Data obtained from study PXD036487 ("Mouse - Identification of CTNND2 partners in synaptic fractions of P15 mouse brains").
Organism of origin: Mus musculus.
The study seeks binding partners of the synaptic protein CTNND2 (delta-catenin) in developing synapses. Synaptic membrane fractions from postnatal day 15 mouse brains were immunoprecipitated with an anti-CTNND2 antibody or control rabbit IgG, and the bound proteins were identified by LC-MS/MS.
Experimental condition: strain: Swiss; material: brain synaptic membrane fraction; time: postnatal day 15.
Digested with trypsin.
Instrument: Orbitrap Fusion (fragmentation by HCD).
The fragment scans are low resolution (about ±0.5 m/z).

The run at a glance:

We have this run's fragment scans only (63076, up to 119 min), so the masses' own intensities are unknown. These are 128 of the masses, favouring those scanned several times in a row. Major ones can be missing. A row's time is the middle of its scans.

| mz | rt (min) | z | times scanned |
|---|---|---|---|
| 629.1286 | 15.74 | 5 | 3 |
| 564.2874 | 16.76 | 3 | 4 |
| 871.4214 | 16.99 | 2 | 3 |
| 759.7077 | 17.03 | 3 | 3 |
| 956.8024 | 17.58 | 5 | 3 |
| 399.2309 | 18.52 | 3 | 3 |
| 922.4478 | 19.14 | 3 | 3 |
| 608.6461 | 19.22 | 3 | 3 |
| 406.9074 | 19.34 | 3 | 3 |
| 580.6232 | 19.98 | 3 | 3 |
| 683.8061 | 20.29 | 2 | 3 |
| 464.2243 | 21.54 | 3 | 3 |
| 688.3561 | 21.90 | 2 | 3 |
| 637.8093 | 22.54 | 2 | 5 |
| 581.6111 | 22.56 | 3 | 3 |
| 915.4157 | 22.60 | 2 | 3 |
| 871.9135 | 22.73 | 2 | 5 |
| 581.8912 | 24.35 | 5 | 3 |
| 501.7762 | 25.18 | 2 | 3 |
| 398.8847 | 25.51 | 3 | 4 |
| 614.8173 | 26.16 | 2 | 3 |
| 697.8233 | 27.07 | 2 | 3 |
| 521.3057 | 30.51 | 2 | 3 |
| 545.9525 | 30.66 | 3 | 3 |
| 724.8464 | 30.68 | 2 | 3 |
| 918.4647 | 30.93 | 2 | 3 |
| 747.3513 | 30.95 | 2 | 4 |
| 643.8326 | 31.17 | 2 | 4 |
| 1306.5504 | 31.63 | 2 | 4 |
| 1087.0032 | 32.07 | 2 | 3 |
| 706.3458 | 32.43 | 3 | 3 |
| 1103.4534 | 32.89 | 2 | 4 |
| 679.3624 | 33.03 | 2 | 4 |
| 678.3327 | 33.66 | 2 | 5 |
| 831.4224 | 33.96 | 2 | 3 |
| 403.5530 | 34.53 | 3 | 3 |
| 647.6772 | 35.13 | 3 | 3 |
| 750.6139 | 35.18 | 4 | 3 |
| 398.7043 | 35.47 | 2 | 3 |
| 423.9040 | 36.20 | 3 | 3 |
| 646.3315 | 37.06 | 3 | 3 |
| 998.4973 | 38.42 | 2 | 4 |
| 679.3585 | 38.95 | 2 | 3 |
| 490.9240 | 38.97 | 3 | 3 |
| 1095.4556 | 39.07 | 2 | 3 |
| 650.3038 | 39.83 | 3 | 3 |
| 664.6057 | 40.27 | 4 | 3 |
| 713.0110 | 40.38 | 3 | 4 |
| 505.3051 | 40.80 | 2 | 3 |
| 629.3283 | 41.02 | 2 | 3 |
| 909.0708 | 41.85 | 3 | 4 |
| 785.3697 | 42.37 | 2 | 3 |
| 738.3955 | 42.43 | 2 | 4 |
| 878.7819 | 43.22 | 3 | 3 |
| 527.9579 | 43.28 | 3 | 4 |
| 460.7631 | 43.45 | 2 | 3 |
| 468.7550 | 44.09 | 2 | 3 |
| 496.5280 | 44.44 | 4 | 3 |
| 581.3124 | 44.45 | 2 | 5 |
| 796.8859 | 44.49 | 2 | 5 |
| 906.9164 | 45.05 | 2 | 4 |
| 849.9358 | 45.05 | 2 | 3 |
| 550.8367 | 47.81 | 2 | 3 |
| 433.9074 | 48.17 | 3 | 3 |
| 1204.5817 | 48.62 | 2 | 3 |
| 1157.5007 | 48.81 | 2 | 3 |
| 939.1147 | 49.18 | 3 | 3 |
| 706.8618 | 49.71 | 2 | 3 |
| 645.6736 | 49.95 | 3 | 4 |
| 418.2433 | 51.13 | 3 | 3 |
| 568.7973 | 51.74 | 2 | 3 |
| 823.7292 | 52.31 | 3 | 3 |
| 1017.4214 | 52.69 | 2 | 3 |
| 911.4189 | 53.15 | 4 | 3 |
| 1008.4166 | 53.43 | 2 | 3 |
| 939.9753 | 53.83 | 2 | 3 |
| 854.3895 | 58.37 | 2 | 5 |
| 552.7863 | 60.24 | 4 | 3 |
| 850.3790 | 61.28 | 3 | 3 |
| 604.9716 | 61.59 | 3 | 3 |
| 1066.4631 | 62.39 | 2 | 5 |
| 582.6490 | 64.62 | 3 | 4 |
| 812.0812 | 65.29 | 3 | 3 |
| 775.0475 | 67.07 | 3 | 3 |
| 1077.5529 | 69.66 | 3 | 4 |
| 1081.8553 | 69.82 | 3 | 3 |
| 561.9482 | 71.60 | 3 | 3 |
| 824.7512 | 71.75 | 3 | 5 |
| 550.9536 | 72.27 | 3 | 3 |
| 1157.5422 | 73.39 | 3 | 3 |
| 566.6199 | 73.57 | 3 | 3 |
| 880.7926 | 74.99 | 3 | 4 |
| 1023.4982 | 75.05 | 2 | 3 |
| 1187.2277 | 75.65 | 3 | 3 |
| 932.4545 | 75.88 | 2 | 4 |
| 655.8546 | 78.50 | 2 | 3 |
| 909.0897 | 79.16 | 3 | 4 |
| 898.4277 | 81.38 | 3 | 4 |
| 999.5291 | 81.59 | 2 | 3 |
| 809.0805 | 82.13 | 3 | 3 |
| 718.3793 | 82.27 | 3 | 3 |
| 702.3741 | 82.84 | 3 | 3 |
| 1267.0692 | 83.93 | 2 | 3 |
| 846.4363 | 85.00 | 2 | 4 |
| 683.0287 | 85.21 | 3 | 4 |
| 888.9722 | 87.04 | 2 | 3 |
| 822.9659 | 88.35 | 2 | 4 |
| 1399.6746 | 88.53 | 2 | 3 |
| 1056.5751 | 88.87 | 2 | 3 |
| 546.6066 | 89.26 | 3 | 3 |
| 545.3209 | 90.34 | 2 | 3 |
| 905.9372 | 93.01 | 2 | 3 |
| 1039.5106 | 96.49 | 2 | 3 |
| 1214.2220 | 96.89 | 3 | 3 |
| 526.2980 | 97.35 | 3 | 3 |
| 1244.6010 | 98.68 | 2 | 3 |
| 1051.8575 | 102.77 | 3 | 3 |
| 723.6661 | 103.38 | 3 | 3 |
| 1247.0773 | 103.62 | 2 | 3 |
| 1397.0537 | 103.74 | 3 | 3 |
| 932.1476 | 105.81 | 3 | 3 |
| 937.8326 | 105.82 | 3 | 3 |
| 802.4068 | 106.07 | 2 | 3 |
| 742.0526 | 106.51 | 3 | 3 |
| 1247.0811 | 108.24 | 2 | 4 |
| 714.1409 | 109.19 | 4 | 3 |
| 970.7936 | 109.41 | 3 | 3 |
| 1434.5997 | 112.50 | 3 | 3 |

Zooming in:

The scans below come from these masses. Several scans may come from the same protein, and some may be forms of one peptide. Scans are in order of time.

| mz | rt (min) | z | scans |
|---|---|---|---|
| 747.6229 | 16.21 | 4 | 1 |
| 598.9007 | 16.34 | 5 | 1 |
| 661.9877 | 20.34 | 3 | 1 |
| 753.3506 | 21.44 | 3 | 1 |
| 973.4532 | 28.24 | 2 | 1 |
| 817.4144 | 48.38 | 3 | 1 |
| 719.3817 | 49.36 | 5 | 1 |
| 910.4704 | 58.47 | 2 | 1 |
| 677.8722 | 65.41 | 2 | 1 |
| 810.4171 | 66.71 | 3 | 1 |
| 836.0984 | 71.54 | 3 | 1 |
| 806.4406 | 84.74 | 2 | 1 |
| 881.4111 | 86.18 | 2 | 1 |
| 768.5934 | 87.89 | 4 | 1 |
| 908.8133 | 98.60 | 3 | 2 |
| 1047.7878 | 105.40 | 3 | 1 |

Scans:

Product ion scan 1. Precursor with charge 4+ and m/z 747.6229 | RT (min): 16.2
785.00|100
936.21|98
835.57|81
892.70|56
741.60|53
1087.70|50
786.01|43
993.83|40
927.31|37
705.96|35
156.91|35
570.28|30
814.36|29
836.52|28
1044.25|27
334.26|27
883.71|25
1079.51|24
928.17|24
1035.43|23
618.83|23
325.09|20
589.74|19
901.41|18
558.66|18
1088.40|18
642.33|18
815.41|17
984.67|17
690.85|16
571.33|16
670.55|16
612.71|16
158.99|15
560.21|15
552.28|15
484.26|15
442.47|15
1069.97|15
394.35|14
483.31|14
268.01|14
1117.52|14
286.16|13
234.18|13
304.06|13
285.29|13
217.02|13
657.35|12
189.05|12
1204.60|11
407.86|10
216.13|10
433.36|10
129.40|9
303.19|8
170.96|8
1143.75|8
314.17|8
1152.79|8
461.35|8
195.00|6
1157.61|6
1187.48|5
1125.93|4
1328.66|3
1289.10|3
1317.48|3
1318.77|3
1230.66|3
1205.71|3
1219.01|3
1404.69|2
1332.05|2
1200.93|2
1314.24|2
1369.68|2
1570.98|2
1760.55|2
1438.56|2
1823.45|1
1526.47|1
Rank 1: QRPTSPFSTDSNTSAAQNQSQRPRPTK (very high)
What each peak is: y14++ (785.00) | y17++ (936.21) | y15++ (835.57) | y16++ (892.70) | y13++ (741.60) | y20++ (1087.70) | y18++ (993.83) | y12++ (705.96) | b5 (570.28) | b7 (814.36) | y19++ (1044.25) | b6++ (334.26) | b8 (901.41) | b7 isotope (815.41) | y11++ (670.55) | b5-H2O (552.28) | y4-NH3 (484.26) | b4 or y4-H2O (483.31) | b2-NH3 (268.01) | b10 or b21++ (1117.52) | b2 (285.29) | b11 (1204.60) | b7++ (407.86) | b11-NH3 (1187.48) | b12 (1318.77) | b11 isotope (1205.71)

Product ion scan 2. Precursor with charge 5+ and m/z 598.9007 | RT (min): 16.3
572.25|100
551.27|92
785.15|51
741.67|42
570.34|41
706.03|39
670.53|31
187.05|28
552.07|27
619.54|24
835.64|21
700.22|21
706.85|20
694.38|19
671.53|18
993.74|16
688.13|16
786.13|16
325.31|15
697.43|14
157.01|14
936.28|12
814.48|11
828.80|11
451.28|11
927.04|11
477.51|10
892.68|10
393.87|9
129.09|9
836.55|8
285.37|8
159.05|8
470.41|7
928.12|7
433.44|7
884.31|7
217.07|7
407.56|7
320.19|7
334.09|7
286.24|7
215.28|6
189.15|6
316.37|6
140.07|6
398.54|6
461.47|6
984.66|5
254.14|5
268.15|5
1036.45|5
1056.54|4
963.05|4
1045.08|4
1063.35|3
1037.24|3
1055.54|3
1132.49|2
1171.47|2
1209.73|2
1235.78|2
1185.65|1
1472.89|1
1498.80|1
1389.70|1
Rank 1: QRPTSPFSTDSNTSAAQNQSQRPRPTK isolated at M+3 (very high)
What each peak is: y14++ (785.15) | y13++ (741.67) | b5 (570.34) | y12++ (706.03) | y11++ (670.53) | y15++ (835.64) | y18++ (993.74) | b6-H2O++ (325.31) | y17++ (936.28) | b7 (814.48) | b8++ (451.28) | y17-H2O++ (927.04) | y16++ (892.68) | y1-H2O (129.09) | b6++ (334.09) | b2-NH3 (268.15)

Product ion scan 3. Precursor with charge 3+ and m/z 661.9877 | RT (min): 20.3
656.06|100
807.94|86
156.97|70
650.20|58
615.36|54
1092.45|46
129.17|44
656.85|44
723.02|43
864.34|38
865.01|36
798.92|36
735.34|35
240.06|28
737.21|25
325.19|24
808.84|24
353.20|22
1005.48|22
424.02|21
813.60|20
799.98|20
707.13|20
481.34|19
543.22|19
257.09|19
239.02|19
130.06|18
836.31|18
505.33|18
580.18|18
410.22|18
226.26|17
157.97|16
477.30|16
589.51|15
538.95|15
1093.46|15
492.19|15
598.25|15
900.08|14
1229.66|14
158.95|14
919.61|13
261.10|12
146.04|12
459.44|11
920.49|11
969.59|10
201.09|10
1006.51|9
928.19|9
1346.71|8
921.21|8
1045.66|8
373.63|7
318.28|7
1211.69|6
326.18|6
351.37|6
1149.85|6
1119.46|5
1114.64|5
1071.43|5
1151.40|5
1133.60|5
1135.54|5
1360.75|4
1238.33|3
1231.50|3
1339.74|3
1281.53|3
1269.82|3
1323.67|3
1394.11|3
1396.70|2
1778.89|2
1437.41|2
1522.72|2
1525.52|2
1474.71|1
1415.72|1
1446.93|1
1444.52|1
Rank 1: QQIGLSQHSGNVENSTER (very high)
What each peak is: precursor-H2O+++ (656.06) | y15++ (807.94) | y1-H2O (156.97) | y11++ (615.36) | y10 (1092.45) | b2++ (129.17) | y13++ (723.02) | y16++ (864.34) | y15-H2O++ (798.92) | y6 (735.34) | b2-NH3 (240.06) | b3-NH3 (353.20) | y9 (1005.48) | b9-H2O++ (481.34) | b2 (257.09) | b2-H2O (239.02) | b4-NH3 (410.22) | y10 isotope (1093.46) | y4 (492.19) | y11 (1229.66) | y17-H2O++ (919.61) | y9 isotope (1006.51) | y11-H2O (1211.69) | b11-NH3 (1133.60) | b13-H2O (1360.75) | b12-H2O (1231.50) | y12-H2O (1339.74) | b14-H2O (1474.71) | y13 (1444.52)

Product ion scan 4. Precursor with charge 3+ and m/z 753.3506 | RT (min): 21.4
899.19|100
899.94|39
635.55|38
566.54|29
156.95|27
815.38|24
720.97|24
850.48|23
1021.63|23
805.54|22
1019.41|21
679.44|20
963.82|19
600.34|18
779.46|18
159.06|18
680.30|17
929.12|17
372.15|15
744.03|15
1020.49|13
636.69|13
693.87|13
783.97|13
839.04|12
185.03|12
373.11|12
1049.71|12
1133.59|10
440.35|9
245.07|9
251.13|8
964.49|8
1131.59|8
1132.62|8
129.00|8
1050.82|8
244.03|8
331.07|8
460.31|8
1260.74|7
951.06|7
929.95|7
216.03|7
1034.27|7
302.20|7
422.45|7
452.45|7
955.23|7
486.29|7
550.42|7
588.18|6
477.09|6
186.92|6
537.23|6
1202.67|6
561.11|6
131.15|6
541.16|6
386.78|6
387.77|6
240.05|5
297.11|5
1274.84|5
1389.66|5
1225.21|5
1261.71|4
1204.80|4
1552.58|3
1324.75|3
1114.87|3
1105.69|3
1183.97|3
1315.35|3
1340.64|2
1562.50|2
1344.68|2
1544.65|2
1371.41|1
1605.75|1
Rank 1: SAGDEPAAAEPEPRPEDAGHRP isolated at M+2 (very high)
What each peak is: y17++ or b10 (899.19) | y10++ (566.54) | y15++ (815.38) | y16++ (850.48) | y12++ (679.44) | y18++ (963.82) | a7 (600.34) | y14++ (779.46) | b2 (159.06) | y13++ (744.03) | y20++ (1049.71) | y10 (1131.59) | b4 (331.07) | b5 (460.31) | y11 (1260.74) | b3 (216.03) | y5 (537.23) | a2 (131.15) | y11 isotope (1261.71) | y12-NH3 (1340.64)

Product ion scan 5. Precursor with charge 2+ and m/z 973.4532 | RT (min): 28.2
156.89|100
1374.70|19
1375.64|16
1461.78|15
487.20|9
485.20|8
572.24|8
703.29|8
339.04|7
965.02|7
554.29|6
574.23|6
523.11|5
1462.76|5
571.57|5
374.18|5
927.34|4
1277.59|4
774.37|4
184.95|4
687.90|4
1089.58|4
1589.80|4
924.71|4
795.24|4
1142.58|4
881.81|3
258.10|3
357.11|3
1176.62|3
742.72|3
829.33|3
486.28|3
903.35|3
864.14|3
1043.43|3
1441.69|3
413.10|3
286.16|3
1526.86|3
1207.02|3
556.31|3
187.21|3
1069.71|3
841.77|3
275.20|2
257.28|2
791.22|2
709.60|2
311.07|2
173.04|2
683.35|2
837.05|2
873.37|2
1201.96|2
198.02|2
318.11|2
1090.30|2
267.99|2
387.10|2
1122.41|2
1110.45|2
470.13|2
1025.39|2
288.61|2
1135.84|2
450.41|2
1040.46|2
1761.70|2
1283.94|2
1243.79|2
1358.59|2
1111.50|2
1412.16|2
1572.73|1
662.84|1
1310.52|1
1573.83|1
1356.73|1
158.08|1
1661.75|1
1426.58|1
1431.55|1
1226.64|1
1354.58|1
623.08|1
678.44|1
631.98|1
Rank 1: SPTAQSPTSSVEAESPDQK (very high)
What each peak is: a2 (156.89) | y13 (1374.70) | y13 isotope (1375.64) | y14 (1461.78) | y4 (487.20) | b5 (485.20) | b6 (572.24) | y6 (703.29) | b4-H2O (339.04) | b6-H2O (554.29) | y5 (574.23) | y14 isotope (1462.76) | b10-NH3 (927.34) | y12 (1277.59) | y7 (774.37) | b2 (184.95) | y13++ (687.90) | y10 (1089.58) | y15 (1589.80) | b4 (357.11) | y11 (1176.62) | b5 isotope (486.28) | y8 (903.35) | b11 (1043.43) | b15-H2O (1441.69) | b3 (286.16) | y5-H2O (556.31) | y2 (275.20) | b14-H2O (1354.58)

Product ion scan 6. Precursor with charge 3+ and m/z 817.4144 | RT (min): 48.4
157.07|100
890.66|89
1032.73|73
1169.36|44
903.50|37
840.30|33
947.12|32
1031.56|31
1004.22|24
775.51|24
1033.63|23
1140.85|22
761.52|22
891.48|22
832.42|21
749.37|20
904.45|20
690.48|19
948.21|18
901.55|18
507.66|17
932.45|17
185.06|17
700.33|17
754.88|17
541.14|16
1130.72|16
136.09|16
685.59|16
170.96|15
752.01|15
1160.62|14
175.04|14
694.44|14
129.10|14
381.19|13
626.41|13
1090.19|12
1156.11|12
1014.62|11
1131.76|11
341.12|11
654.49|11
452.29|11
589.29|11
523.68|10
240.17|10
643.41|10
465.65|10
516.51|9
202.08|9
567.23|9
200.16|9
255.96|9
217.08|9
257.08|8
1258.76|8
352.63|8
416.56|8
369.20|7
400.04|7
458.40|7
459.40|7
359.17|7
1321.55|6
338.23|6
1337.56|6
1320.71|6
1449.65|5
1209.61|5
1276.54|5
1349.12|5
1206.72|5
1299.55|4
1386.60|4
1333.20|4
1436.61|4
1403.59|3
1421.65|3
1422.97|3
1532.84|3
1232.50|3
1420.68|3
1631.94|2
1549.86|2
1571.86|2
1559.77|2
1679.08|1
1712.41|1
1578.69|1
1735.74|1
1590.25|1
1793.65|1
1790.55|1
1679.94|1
Rank 1: IGSEGNLTEYQQVQAAATSAQRK (very high)
What each peak is: y16++ (890.66) | y19++ (1032.73) | y22++ (1169.36) | y9 (903.50) | y15++ (840.30) | y17++ (947.12) | y10 (1031.56) | y18++ (1004.22) | y14++ (775.51) | y21++ (1140.85) | y7 (761.52) | y8 (832.42) | y9 isotope (904.45) | y6 (690.48) | b9 (901.55) | b6-NH3 (541.14) | y11 (1130.72) | immonium Y (136.09) | b2 (170.96) | y1-H2O (129.10) | y7++ (381.19) | y10-NH3 (1014.62) | y11 isotope (1131.76) | b7-NH3 (654.49) | y9++ (452.29) | y5 (589.29) | b3-H2O (240.17) | a7 (643.41) | y10++ (516.51) | y12 (1258.76) | b4-H2O (369.20) | a4 (359.17) | b12 isotope (1321.55) | b12 (1320.71) | y13 (1386.60) | y14-NH3 (1532.84) | y14 (1549.86)

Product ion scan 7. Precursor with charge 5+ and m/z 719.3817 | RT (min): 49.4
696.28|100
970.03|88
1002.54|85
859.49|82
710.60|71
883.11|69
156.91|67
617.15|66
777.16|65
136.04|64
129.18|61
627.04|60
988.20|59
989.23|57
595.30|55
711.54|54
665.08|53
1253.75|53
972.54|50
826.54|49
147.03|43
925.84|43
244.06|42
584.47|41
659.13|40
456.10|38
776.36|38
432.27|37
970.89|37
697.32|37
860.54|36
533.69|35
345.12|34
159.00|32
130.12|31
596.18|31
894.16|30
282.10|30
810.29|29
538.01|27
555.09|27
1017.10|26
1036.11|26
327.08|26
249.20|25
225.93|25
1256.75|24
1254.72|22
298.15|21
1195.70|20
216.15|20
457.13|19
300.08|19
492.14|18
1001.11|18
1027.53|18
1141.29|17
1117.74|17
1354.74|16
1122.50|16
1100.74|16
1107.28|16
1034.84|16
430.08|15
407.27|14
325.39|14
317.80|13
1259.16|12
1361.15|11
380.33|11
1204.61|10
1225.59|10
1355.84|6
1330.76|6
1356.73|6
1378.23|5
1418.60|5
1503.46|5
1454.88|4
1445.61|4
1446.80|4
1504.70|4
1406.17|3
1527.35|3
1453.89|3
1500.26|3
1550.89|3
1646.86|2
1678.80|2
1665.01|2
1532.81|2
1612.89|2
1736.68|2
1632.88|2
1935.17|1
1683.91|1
Rank 1: SSSTEPPPPVRQEPAPKPNNKTPAILYTYSGLR (very high)
What each peak is: y6 (696.28) | y26+++ (970.03) | y27+++ (1002.54) | y7 (859.49) | immonium Y (136.04) | y5 (595.30) | y11 (1253.75) | y8 (972.54) | a2 (147.03) | y4 (432.27) | y6 isotope (697.32) | y7 isotope (860.54) | y3 or b4-H2O (345.12) | y18++ (1017.10) | y5++ (298.15) | b5 (492.14) | y12 (1354.74) | y28+++ (1034.84) | y12 isotope (1355.84) | y25++ (1406.17) | b28++ (1500.26) | a15 (1532.81)

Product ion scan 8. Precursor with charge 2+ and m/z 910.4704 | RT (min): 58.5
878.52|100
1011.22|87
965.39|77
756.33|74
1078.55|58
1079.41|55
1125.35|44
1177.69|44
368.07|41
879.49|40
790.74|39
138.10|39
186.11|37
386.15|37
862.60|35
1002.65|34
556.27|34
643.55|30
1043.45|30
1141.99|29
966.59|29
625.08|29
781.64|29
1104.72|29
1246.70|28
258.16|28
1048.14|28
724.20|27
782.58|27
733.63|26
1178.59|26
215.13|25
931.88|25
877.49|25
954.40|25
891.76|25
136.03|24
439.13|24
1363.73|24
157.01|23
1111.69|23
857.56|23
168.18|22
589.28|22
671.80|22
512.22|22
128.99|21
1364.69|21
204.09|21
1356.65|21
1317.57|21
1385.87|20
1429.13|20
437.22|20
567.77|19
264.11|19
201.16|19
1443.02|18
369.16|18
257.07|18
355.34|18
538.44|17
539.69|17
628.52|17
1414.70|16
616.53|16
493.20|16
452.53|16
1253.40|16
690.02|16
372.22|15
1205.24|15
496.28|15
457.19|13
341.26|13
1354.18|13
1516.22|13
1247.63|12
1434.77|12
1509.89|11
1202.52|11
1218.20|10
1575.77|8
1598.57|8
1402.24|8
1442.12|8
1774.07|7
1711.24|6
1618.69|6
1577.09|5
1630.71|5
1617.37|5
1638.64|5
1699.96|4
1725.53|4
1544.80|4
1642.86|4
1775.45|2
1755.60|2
Rank 1: EQQAWVISPPQPSPQK (very high)
What each peak is: y8 (878.52) | y9 (965.39) | y10 (1078.55) | y11 (1177.69) | b3-H2O (368.07) | y8 isotope (879.49) | b3 (386.15) | y5 (556.27) | b11-H2O (1246.70) | b2 (258.16) | y11 isotope (1178.59) | b4-H2O (439.13) | y12 (1363.73) | y11++ (589.28) | y12 isotope (1364.69) | y3 (372.22) | b4 (457.19) | y13 (1434.77) | y14-H2O (1544.80)

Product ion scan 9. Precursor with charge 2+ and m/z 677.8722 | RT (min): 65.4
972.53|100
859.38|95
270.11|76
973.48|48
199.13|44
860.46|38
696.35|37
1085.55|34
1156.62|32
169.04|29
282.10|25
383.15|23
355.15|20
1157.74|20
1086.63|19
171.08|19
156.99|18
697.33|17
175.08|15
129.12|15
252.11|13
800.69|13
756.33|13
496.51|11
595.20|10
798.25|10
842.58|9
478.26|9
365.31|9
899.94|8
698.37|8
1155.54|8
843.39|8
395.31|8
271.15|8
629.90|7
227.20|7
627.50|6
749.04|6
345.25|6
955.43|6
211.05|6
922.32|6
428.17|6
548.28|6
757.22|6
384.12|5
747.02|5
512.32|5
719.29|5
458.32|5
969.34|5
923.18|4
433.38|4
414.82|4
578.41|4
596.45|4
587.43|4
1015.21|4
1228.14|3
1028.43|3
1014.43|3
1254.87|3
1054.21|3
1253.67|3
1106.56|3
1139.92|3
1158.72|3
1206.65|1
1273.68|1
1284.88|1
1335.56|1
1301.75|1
Compared with scan 7, the neutral mass is about 2238.14 Da lighter. Recurring here: scan 7's y5, y6, y7, y8 and y11.
Rank 1: TPAILYTYSGLR (very high)
What each peak is: y8 (972.53) | y7 (859.38) | b3 (270.11) | y8 isotope (973.48) | b2 (199.13) | y7 isotope (860.46) | y6 (696.35) | y9 (1085.55) | y10 (1156.62) | b4 (383.15) | a4 (355.15) | y10 isotope (1157.74) | y9 isotope (1086.63) | a2 (171.08) | y1-H2O (156.99) | y6 isotope (697.33) | y1 (175.08) | b3-H2O (252.11) | y5 (595.20) | b5-H2O (478.26) | b4-H2O (365.31) | y11++ (627.50) | y3 (345.25) | y8-NH3 (955.43) | b4 isotope (384.12) | y11 (1253.67)

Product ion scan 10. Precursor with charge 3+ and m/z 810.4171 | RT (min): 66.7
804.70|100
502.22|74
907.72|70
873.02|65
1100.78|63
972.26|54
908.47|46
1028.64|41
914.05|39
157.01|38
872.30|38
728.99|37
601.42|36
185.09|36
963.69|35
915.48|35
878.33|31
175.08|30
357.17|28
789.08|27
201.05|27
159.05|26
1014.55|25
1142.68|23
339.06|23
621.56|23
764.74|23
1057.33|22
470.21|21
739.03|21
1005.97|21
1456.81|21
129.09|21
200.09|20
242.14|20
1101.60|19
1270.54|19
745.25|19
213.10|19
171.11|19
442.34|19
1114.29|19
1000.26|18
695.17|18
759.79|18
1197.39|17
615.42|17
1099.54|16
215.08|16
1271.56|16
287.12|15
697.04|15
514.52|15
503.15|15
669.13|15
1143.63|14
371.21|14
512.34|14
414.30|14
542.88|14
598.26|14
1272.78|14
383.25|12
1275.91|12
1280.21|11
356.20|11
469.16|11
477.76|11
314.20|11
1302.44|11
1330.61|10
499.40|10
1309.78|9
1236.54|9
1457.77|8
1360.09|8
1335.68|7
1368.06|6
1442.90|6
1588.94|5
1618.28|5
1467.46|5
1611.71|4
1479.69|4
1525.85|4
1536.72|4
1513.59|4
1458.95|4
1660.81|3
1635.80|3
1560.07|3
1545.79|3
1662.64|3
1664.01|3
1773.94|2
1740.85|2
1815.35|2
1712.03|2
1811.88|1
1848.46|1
Rank 1: QTSGLQASTVWQNLDAKVPTER (very high)
What each peak is: precursor-H2O+++ (804.70) | y4 (502.22) | y16++ (907.72) | y20++ (1100.78) | y17++ (972.26) | y9 or y18++ (1028.64) | y1-H2O (157.01) | y15++ (872.30) | y12++ (728.99) | y5 (601.42) | y8 (915.48) | y1 (175.08) | b4-NH3 (357.17) | immonium W (159.05) | y10 (1142.68) | y19++ (1057.33) | b5-NH3 (470.21) | y12 (1456.81) | y11 (1270.54) | b2-NH3 (213.10) | b6 (615.42) | y11 isotope (1271.56) | y2-NH3 (287.12) | y4 isotope (503.15) | y10 isotope (1143.63) | b6-NH3 (598.26) | b4-H2O (356.20) | b5-H2O (469.16) | y12 isotope (1457.77) | b15-H2O (1611.71) | b17-NH3 (1811.88)

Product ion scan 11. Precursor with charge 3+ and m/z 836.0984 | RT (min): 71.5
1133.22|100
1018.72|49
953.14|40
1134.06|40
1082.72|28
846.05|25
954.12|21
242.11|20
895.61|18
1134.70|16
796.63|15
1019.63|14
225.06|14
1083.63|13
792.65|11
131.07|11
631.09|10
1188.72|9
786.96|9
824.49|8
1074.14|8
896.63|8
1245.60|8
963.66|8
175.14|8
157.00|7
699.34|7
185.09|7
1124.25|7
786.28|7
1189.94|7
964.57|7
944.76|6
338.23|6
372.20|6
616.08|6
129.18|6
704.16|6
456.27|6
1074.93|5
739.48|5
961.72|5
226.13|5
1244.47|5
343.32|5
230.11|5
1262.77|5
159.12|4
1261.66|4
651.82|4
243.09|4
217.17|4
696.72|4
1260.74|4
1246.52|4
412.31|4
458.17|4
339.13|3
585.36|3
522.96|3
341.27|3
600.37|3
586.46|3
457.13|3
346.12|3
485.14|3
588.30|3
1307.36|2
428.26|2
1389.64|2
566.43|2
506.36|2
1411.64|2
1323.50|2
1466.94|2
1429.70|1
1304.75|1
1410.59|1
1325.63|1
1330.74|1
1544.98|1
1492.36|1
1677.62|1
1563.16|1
Rank 1: IQTQMDVVNAFQSGSSIQGALRR (very high)
What each peak is: y21++ (1133.22) | y19++ (1018.72) | y18++ (953.14) | y20++ (1082.72) | y16++ (846.05) | b2 (242.11) | y17++ (895.61) | y15++ (796.63) | b2-NH3 (225.06) | y22-H2O+++ (792.65) | y1 (175.14) | b6-H2O (699.34) | y13++ (704.16) | y14++ (739.48) | b3 (343.32) | b5-NH3 (585.36) | y10++ (522.96) | y11++ (566.43)

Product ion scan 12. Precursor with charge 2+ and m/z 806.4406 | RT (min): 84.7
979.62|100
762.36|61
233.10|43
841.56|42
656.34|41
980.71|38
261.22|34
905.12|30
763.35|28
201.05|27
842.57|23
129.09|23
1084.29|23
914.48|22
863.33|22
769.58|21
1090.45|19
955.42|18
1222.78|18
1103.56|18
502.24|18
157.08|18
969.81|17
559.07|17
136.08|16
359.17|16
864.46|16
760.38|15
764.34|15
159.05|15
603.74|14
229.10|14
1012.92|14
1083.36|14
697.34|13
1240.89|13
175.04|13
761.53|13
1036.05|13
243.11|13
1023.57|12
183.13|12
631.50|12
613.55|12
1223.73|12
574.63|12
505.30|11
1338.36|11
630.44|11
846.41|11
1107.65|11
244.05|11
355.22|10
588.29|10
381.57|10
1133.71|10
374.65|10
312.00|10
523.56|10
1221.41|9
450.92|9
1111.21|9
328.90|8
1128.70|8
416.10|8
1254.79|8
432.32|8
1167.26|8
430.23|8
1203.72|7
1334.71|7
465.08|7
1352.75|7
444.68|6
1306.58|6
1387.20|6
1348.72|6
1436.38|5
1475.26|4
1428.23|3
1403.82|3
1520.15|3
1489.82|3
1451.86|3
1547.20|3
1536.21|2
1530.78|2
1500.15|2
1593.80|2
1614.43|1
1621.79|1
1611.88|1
Rank 1: FLEDQPIIPELAAR (very high)
What each peak is: y9 (979.62) | a2 (233.10) | y6 (656.34) | y9 isotope (980.71) | b2 (261.22) | y7 (769.58) | y11 (1222.78) | y1-H2O (157.08) | y2-NH3 (229.10) | y1 (175.04) | b2-H2O (243.11) | y11 isotope (1223.73) | b4 (505.30) | y10 (1107.65) | y4 (430.23) | y12-NH3 (1334.71) | b12-H2O (1348.72)

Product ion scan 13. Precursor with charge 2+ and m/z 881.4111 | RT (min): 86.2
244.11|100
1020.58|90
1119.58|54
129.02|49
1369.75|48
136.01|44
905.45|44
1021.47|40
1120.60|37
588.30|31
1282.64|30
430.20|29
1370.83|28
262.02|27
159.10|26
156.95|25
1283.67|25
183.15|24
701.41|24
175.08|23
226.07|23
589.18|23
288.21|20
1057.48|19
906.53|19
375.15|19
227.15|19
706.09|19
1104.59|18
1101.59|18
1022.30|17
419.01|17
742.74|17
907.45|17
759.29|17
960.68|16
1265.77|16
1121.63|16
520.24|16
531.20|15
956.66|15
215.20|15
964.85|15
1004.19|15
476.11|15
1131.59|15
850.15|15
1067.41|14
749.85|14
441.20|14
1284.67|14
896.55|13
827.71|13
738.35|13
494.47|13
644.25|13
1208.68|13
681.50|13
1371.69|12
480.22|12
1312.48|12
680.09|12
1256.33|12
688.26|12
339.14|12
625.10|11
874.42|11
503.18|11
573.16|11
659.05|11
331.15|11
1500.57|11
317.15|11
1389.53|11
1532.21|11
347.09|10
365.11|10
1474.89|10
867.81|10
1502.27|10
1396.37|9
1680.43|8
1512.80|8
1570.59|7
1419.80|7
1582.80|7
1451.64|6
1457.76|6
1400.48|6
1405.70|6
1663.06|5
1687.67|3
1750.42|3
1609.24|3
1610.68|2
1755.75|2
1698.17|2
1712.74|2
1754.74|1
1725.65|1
Rank 1: SSSMSYVDGFIGTWPK (very high)
What each peak is: y2 (244.11) | y9 (1020.58) | y10 (1119.58) | y1-H2O (129.02) | y12 (1369.75) | immonium Y (136.01) | y8 (905.45) | y9 isotope (1021.47) | y10 isotope (1120.60) | y5 (588.30) | y11 (1282.64) | y3 (430.20) | y12 isotope (1370.83) | b3 (262.02) | immonium W (159.10) | b2-H2O (156.95) | y11 isotope (1283.67) | y6 (701.41) | b2 (175.08) | y2-H2O (226.07) | y8 isotope (906.53) | b4-H2O (375.15) | y10-H2O (1101.59) | y4 (531.20) | b5 (480.22) | y13 or b14-H2O (1500.57) | a4 (365.11) | y14-NH3 (1570.59)

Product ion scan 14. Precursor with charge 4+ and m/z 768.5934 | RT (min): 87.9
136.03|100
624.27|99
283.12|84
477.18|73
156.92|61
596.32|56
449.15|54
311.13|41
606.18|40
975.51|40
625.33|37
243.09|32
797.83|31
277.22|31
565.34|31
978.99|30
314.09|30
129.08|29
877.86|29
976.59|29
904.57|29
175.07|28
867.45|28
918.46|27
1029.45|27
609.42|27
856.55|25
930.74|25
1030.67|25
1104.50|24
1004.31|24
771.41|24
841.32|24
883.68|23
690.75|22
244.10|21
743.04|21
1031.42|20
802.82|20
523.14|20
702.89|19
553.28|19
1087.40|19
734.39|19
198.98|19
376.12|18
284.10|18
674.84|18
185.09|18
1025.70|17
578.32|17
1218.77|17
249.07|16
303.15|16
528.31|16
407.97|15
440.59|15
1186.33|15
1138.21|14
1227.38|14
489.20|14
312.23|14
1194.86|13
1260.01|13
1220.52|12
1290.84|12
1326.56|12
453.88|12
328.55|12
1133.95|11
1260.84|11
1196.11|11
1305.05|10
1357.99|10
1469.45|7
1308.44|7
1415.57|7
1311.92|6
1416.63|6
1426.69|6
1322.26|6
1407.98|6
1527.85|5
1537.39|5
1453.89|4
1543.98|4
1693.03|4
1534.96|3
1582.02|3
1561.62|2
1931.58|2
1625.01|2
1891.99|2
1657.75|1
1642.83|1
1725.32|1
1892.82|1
Rank 1: YFLEMSDTKDMSEFENEGFFALHQR (very high)
What each peak is: immonium Y (136.03) | y5 (624.27) | a2 (283.12) | b2 (311.13) | y8 (975.51) | y5 isotope (625.33) | y4++ or b4++ (277.22) | y16++ (978.99) | y8 isotope (976.59) | y1 (175.07) | y7 (918.46) | y9 (1104.50) | y6 (771.41) | y22+++ (883.68) | y4 or b4 (553.28) | y2 (303.15) | y20++ (1194.86) | b21++ or y21++ (1260.01)

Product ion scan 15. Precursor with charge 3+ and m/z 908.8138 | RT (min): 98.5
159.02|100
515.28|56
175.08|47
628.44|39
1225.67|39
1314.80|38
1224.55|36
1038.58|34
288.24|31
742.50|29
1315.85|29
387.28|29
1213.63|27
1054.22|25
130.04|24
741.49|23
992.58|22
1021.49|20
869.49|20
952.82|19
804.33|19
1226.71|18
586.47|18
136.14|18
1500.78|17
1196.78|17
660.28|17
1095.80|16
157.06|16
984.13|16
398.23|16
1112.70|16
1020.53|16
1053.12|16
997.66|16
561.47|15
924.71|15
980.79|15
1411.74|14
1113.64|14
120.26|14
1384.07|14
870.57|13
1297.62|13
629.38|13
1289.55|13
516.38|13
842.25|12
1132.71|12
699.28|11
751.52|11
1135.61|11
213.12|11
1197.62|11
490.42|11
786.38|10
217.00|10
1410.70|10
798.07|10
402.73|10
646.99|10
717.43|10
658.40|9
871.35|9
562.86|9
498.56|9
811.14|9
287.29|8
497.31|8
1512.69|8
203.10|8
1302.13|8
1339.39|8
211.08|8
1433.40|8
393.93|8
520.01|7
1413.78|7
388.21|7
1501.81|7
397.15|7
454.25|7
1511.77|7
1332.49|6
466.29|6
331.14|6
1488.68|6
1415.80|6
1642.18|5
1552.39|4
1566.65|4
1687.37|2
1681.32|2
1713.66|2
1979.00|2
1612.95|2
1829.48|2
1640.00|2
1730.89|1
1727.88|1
Rank 1: RAAVYVGSFSWWTTDQQLIQVIR (very high)
What each peak is: immonium W (159.02) | y4 (515.28) | y1 (175.08) | y5 (628.44) | y11 (1314.80) | b11 (1224.55) | b10 (1038.58) | y2 (288.24) | y11 isotope (1315.85) | y3 (387.28) | y10 (1213.63) | y6 (741.49) | b17++ (992.58) | b10-NH3 (1021.49) | y7 (869.49) | b8 (804.33) | immonium Y (136.14) | y12 (1500.78) | b6 (660.28) | y1-H2O (157.06) | b4 (398.23) | y9 (1112.70) | b10-H2O (1020.53) | y8 (997.66) | y9 isotope (1113.64) | y7 isotope (870.57) | y5 isotope (629.38) | y4 isotope (516.38) | b7-H2O (699.28) | b8-H2O (786.38) | b12 (1410.70) | b14-H2O++ (798.07) | b8++ (402.73) | b7 (717.43) | y4-H2O (497.31) | b2-NH3 (211.08) | b10++ (520.01) | y3 isotope (388.21) | y12 isotope (1501.81) | b13 (1511.77) | b6++ (331.14) | b15 (1727.88)

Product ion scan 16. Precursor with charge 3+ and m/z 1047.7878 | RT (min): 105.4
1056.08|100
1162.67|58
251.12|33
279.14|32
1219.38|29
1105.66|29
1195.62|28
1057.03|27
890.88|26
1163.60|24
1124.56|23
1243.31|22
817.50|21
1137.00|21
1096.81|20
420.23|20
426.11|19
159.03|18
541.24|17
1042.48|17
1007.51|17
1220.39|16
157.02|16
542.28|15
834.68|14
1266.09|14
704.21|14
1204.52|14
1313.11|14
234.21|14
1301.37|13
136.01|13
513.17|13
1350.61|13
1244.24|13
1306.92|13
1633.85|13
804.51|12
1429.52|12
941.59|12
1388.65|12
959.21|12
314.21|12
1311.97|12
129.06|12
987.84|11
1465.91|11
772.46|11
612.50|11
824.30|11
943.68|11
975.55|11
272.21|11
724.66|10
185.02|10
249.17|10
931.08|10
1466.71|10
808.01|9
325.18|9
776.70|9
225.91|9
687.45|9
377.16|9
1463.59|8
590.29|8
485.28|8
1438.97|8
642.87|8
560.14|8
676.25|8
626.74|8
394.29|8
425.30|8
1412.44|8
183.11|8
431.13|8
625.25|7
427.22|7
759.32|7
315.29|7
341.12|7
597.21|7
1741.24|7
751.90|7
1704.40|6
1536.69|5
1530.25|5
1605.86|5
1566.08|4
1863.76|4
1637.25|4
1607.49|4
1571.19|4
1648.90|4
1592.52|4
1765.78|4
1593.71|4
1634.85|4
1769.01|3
Rank 1: DYFDYINVGSWDNGELKMDDDEVWSK isolated at M+1 (very high)
What each peak is: y18++ (1056.08) | y20++ (1162.67) | a2 (251.12) | b2 (279.14) | y21++ (1219.38) | y19++ (1105.66) | y15++ (890.88) | y9 (1124.56) | b6 (817.50) | y3 (420.23) | b3 (426.11) | immonium W (159.03) | b4 (541.24) | b5 (704.21) | y2 (234.21) | immonium Y (136.01) | b22++ (1311.97) | y1-H2O (129.06) | b14++ or y14-H2O++ (824.30) | y13++ (776.70) | a5 (676.25) | y10++ (626.74) | b3 isotope (427.22)

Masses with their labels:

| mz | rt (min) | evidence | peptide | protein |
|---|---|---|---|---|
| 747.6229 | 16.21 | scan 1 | QRPTSPFSTDSNTSAAQNQSQRPRPTK | Robo2 |
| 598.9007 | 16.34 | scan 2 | QRPTSPFSTDSNTSAAQNQSQRPRPTK isolated at M+3 | Robo2 |
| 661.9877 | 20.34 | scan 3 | QQIGLSQHSGNVENSTER | Robo2 |
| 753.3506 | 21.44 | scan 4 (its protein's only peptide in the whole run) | SAGDEPAAAEPEPRPEDAGHRP isolated at M+2 | Ano8 (rests on one peptide) |
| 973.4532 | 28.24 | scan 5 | SPTAQSPTSSVEAESPDQK | Gramd2b |
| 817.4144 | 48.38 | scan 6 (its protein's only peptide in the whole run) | IGSEGNLTEYQQVQAAATSAQRK | Etl4 (rests on one peptide) |
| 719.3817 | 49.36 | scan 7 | SSSTEPPPPVRQEPAPKPNNKTPAILYTYSGLR | Cpsf7 |
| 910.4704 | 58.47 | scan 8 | EQQAWVISPPQPSPQK | Camsap2 |
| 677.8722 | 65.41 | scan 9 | TPAILYTYSGLR | Cpsf7 |
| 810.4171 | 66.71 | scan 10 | QTSGLQASTVWQNLDAKVPTER | Robo2 |
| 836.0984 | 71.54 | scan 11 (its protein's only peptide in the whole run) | IQTQMDVVNAFQSGSSIQGALRR | Atp2b1 (rests on one peptide) |
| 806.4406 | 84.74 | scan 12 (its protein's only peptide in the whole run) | FLEDQPIIPELAAR | Ano8 (rests on one peptide) |
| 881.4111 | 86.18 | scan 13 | SSSMSYVDGFIGTWPK | Camsap2 |
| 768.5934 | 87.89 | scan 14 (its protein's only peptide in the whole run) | YFLEMSDTKDMSEFENEGFFALHQR | Prkcq (rests on one peptide) |
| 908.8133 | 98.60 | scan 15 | RAAVYVGSFSWWTTDQQLIQVIR | Cpsf7 |
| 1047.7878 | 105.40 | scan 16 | DYFDYINVGSWDNGELKMDDDEVWSK isolated at M+1 | Grm5 |

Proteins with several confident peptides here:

- Scans 1, 2, 3 and 10: 3 peptides of Roundabout homolog 2 (Robo2, Q7TPD3). These scans cover residues 678-699, 1266-1292 and 1330-1347 of its 1470 residues.
- Scans 4 and 12: 2 peptides of Anoctamin-8 (Ano8, Q6PB70). These scans cover residues 189-202 and 1039-1060 of its 1060 residues.
- Scans 7, 9 and 15: 3 peptides of Cleavage and polyadenylation specificity factor subunit 7 (Cpsf7, Q8BTV2). These scans cover residues 46-78 and 81-103 of its 471 residues.
- Scans 8 and 13: 2 peptides of Calmodulin-regulated spectrin-associated protein 2 (Camsap2, Q8C1B1). These scans cover residues 389-404 and 898-913 of its 1461 residues.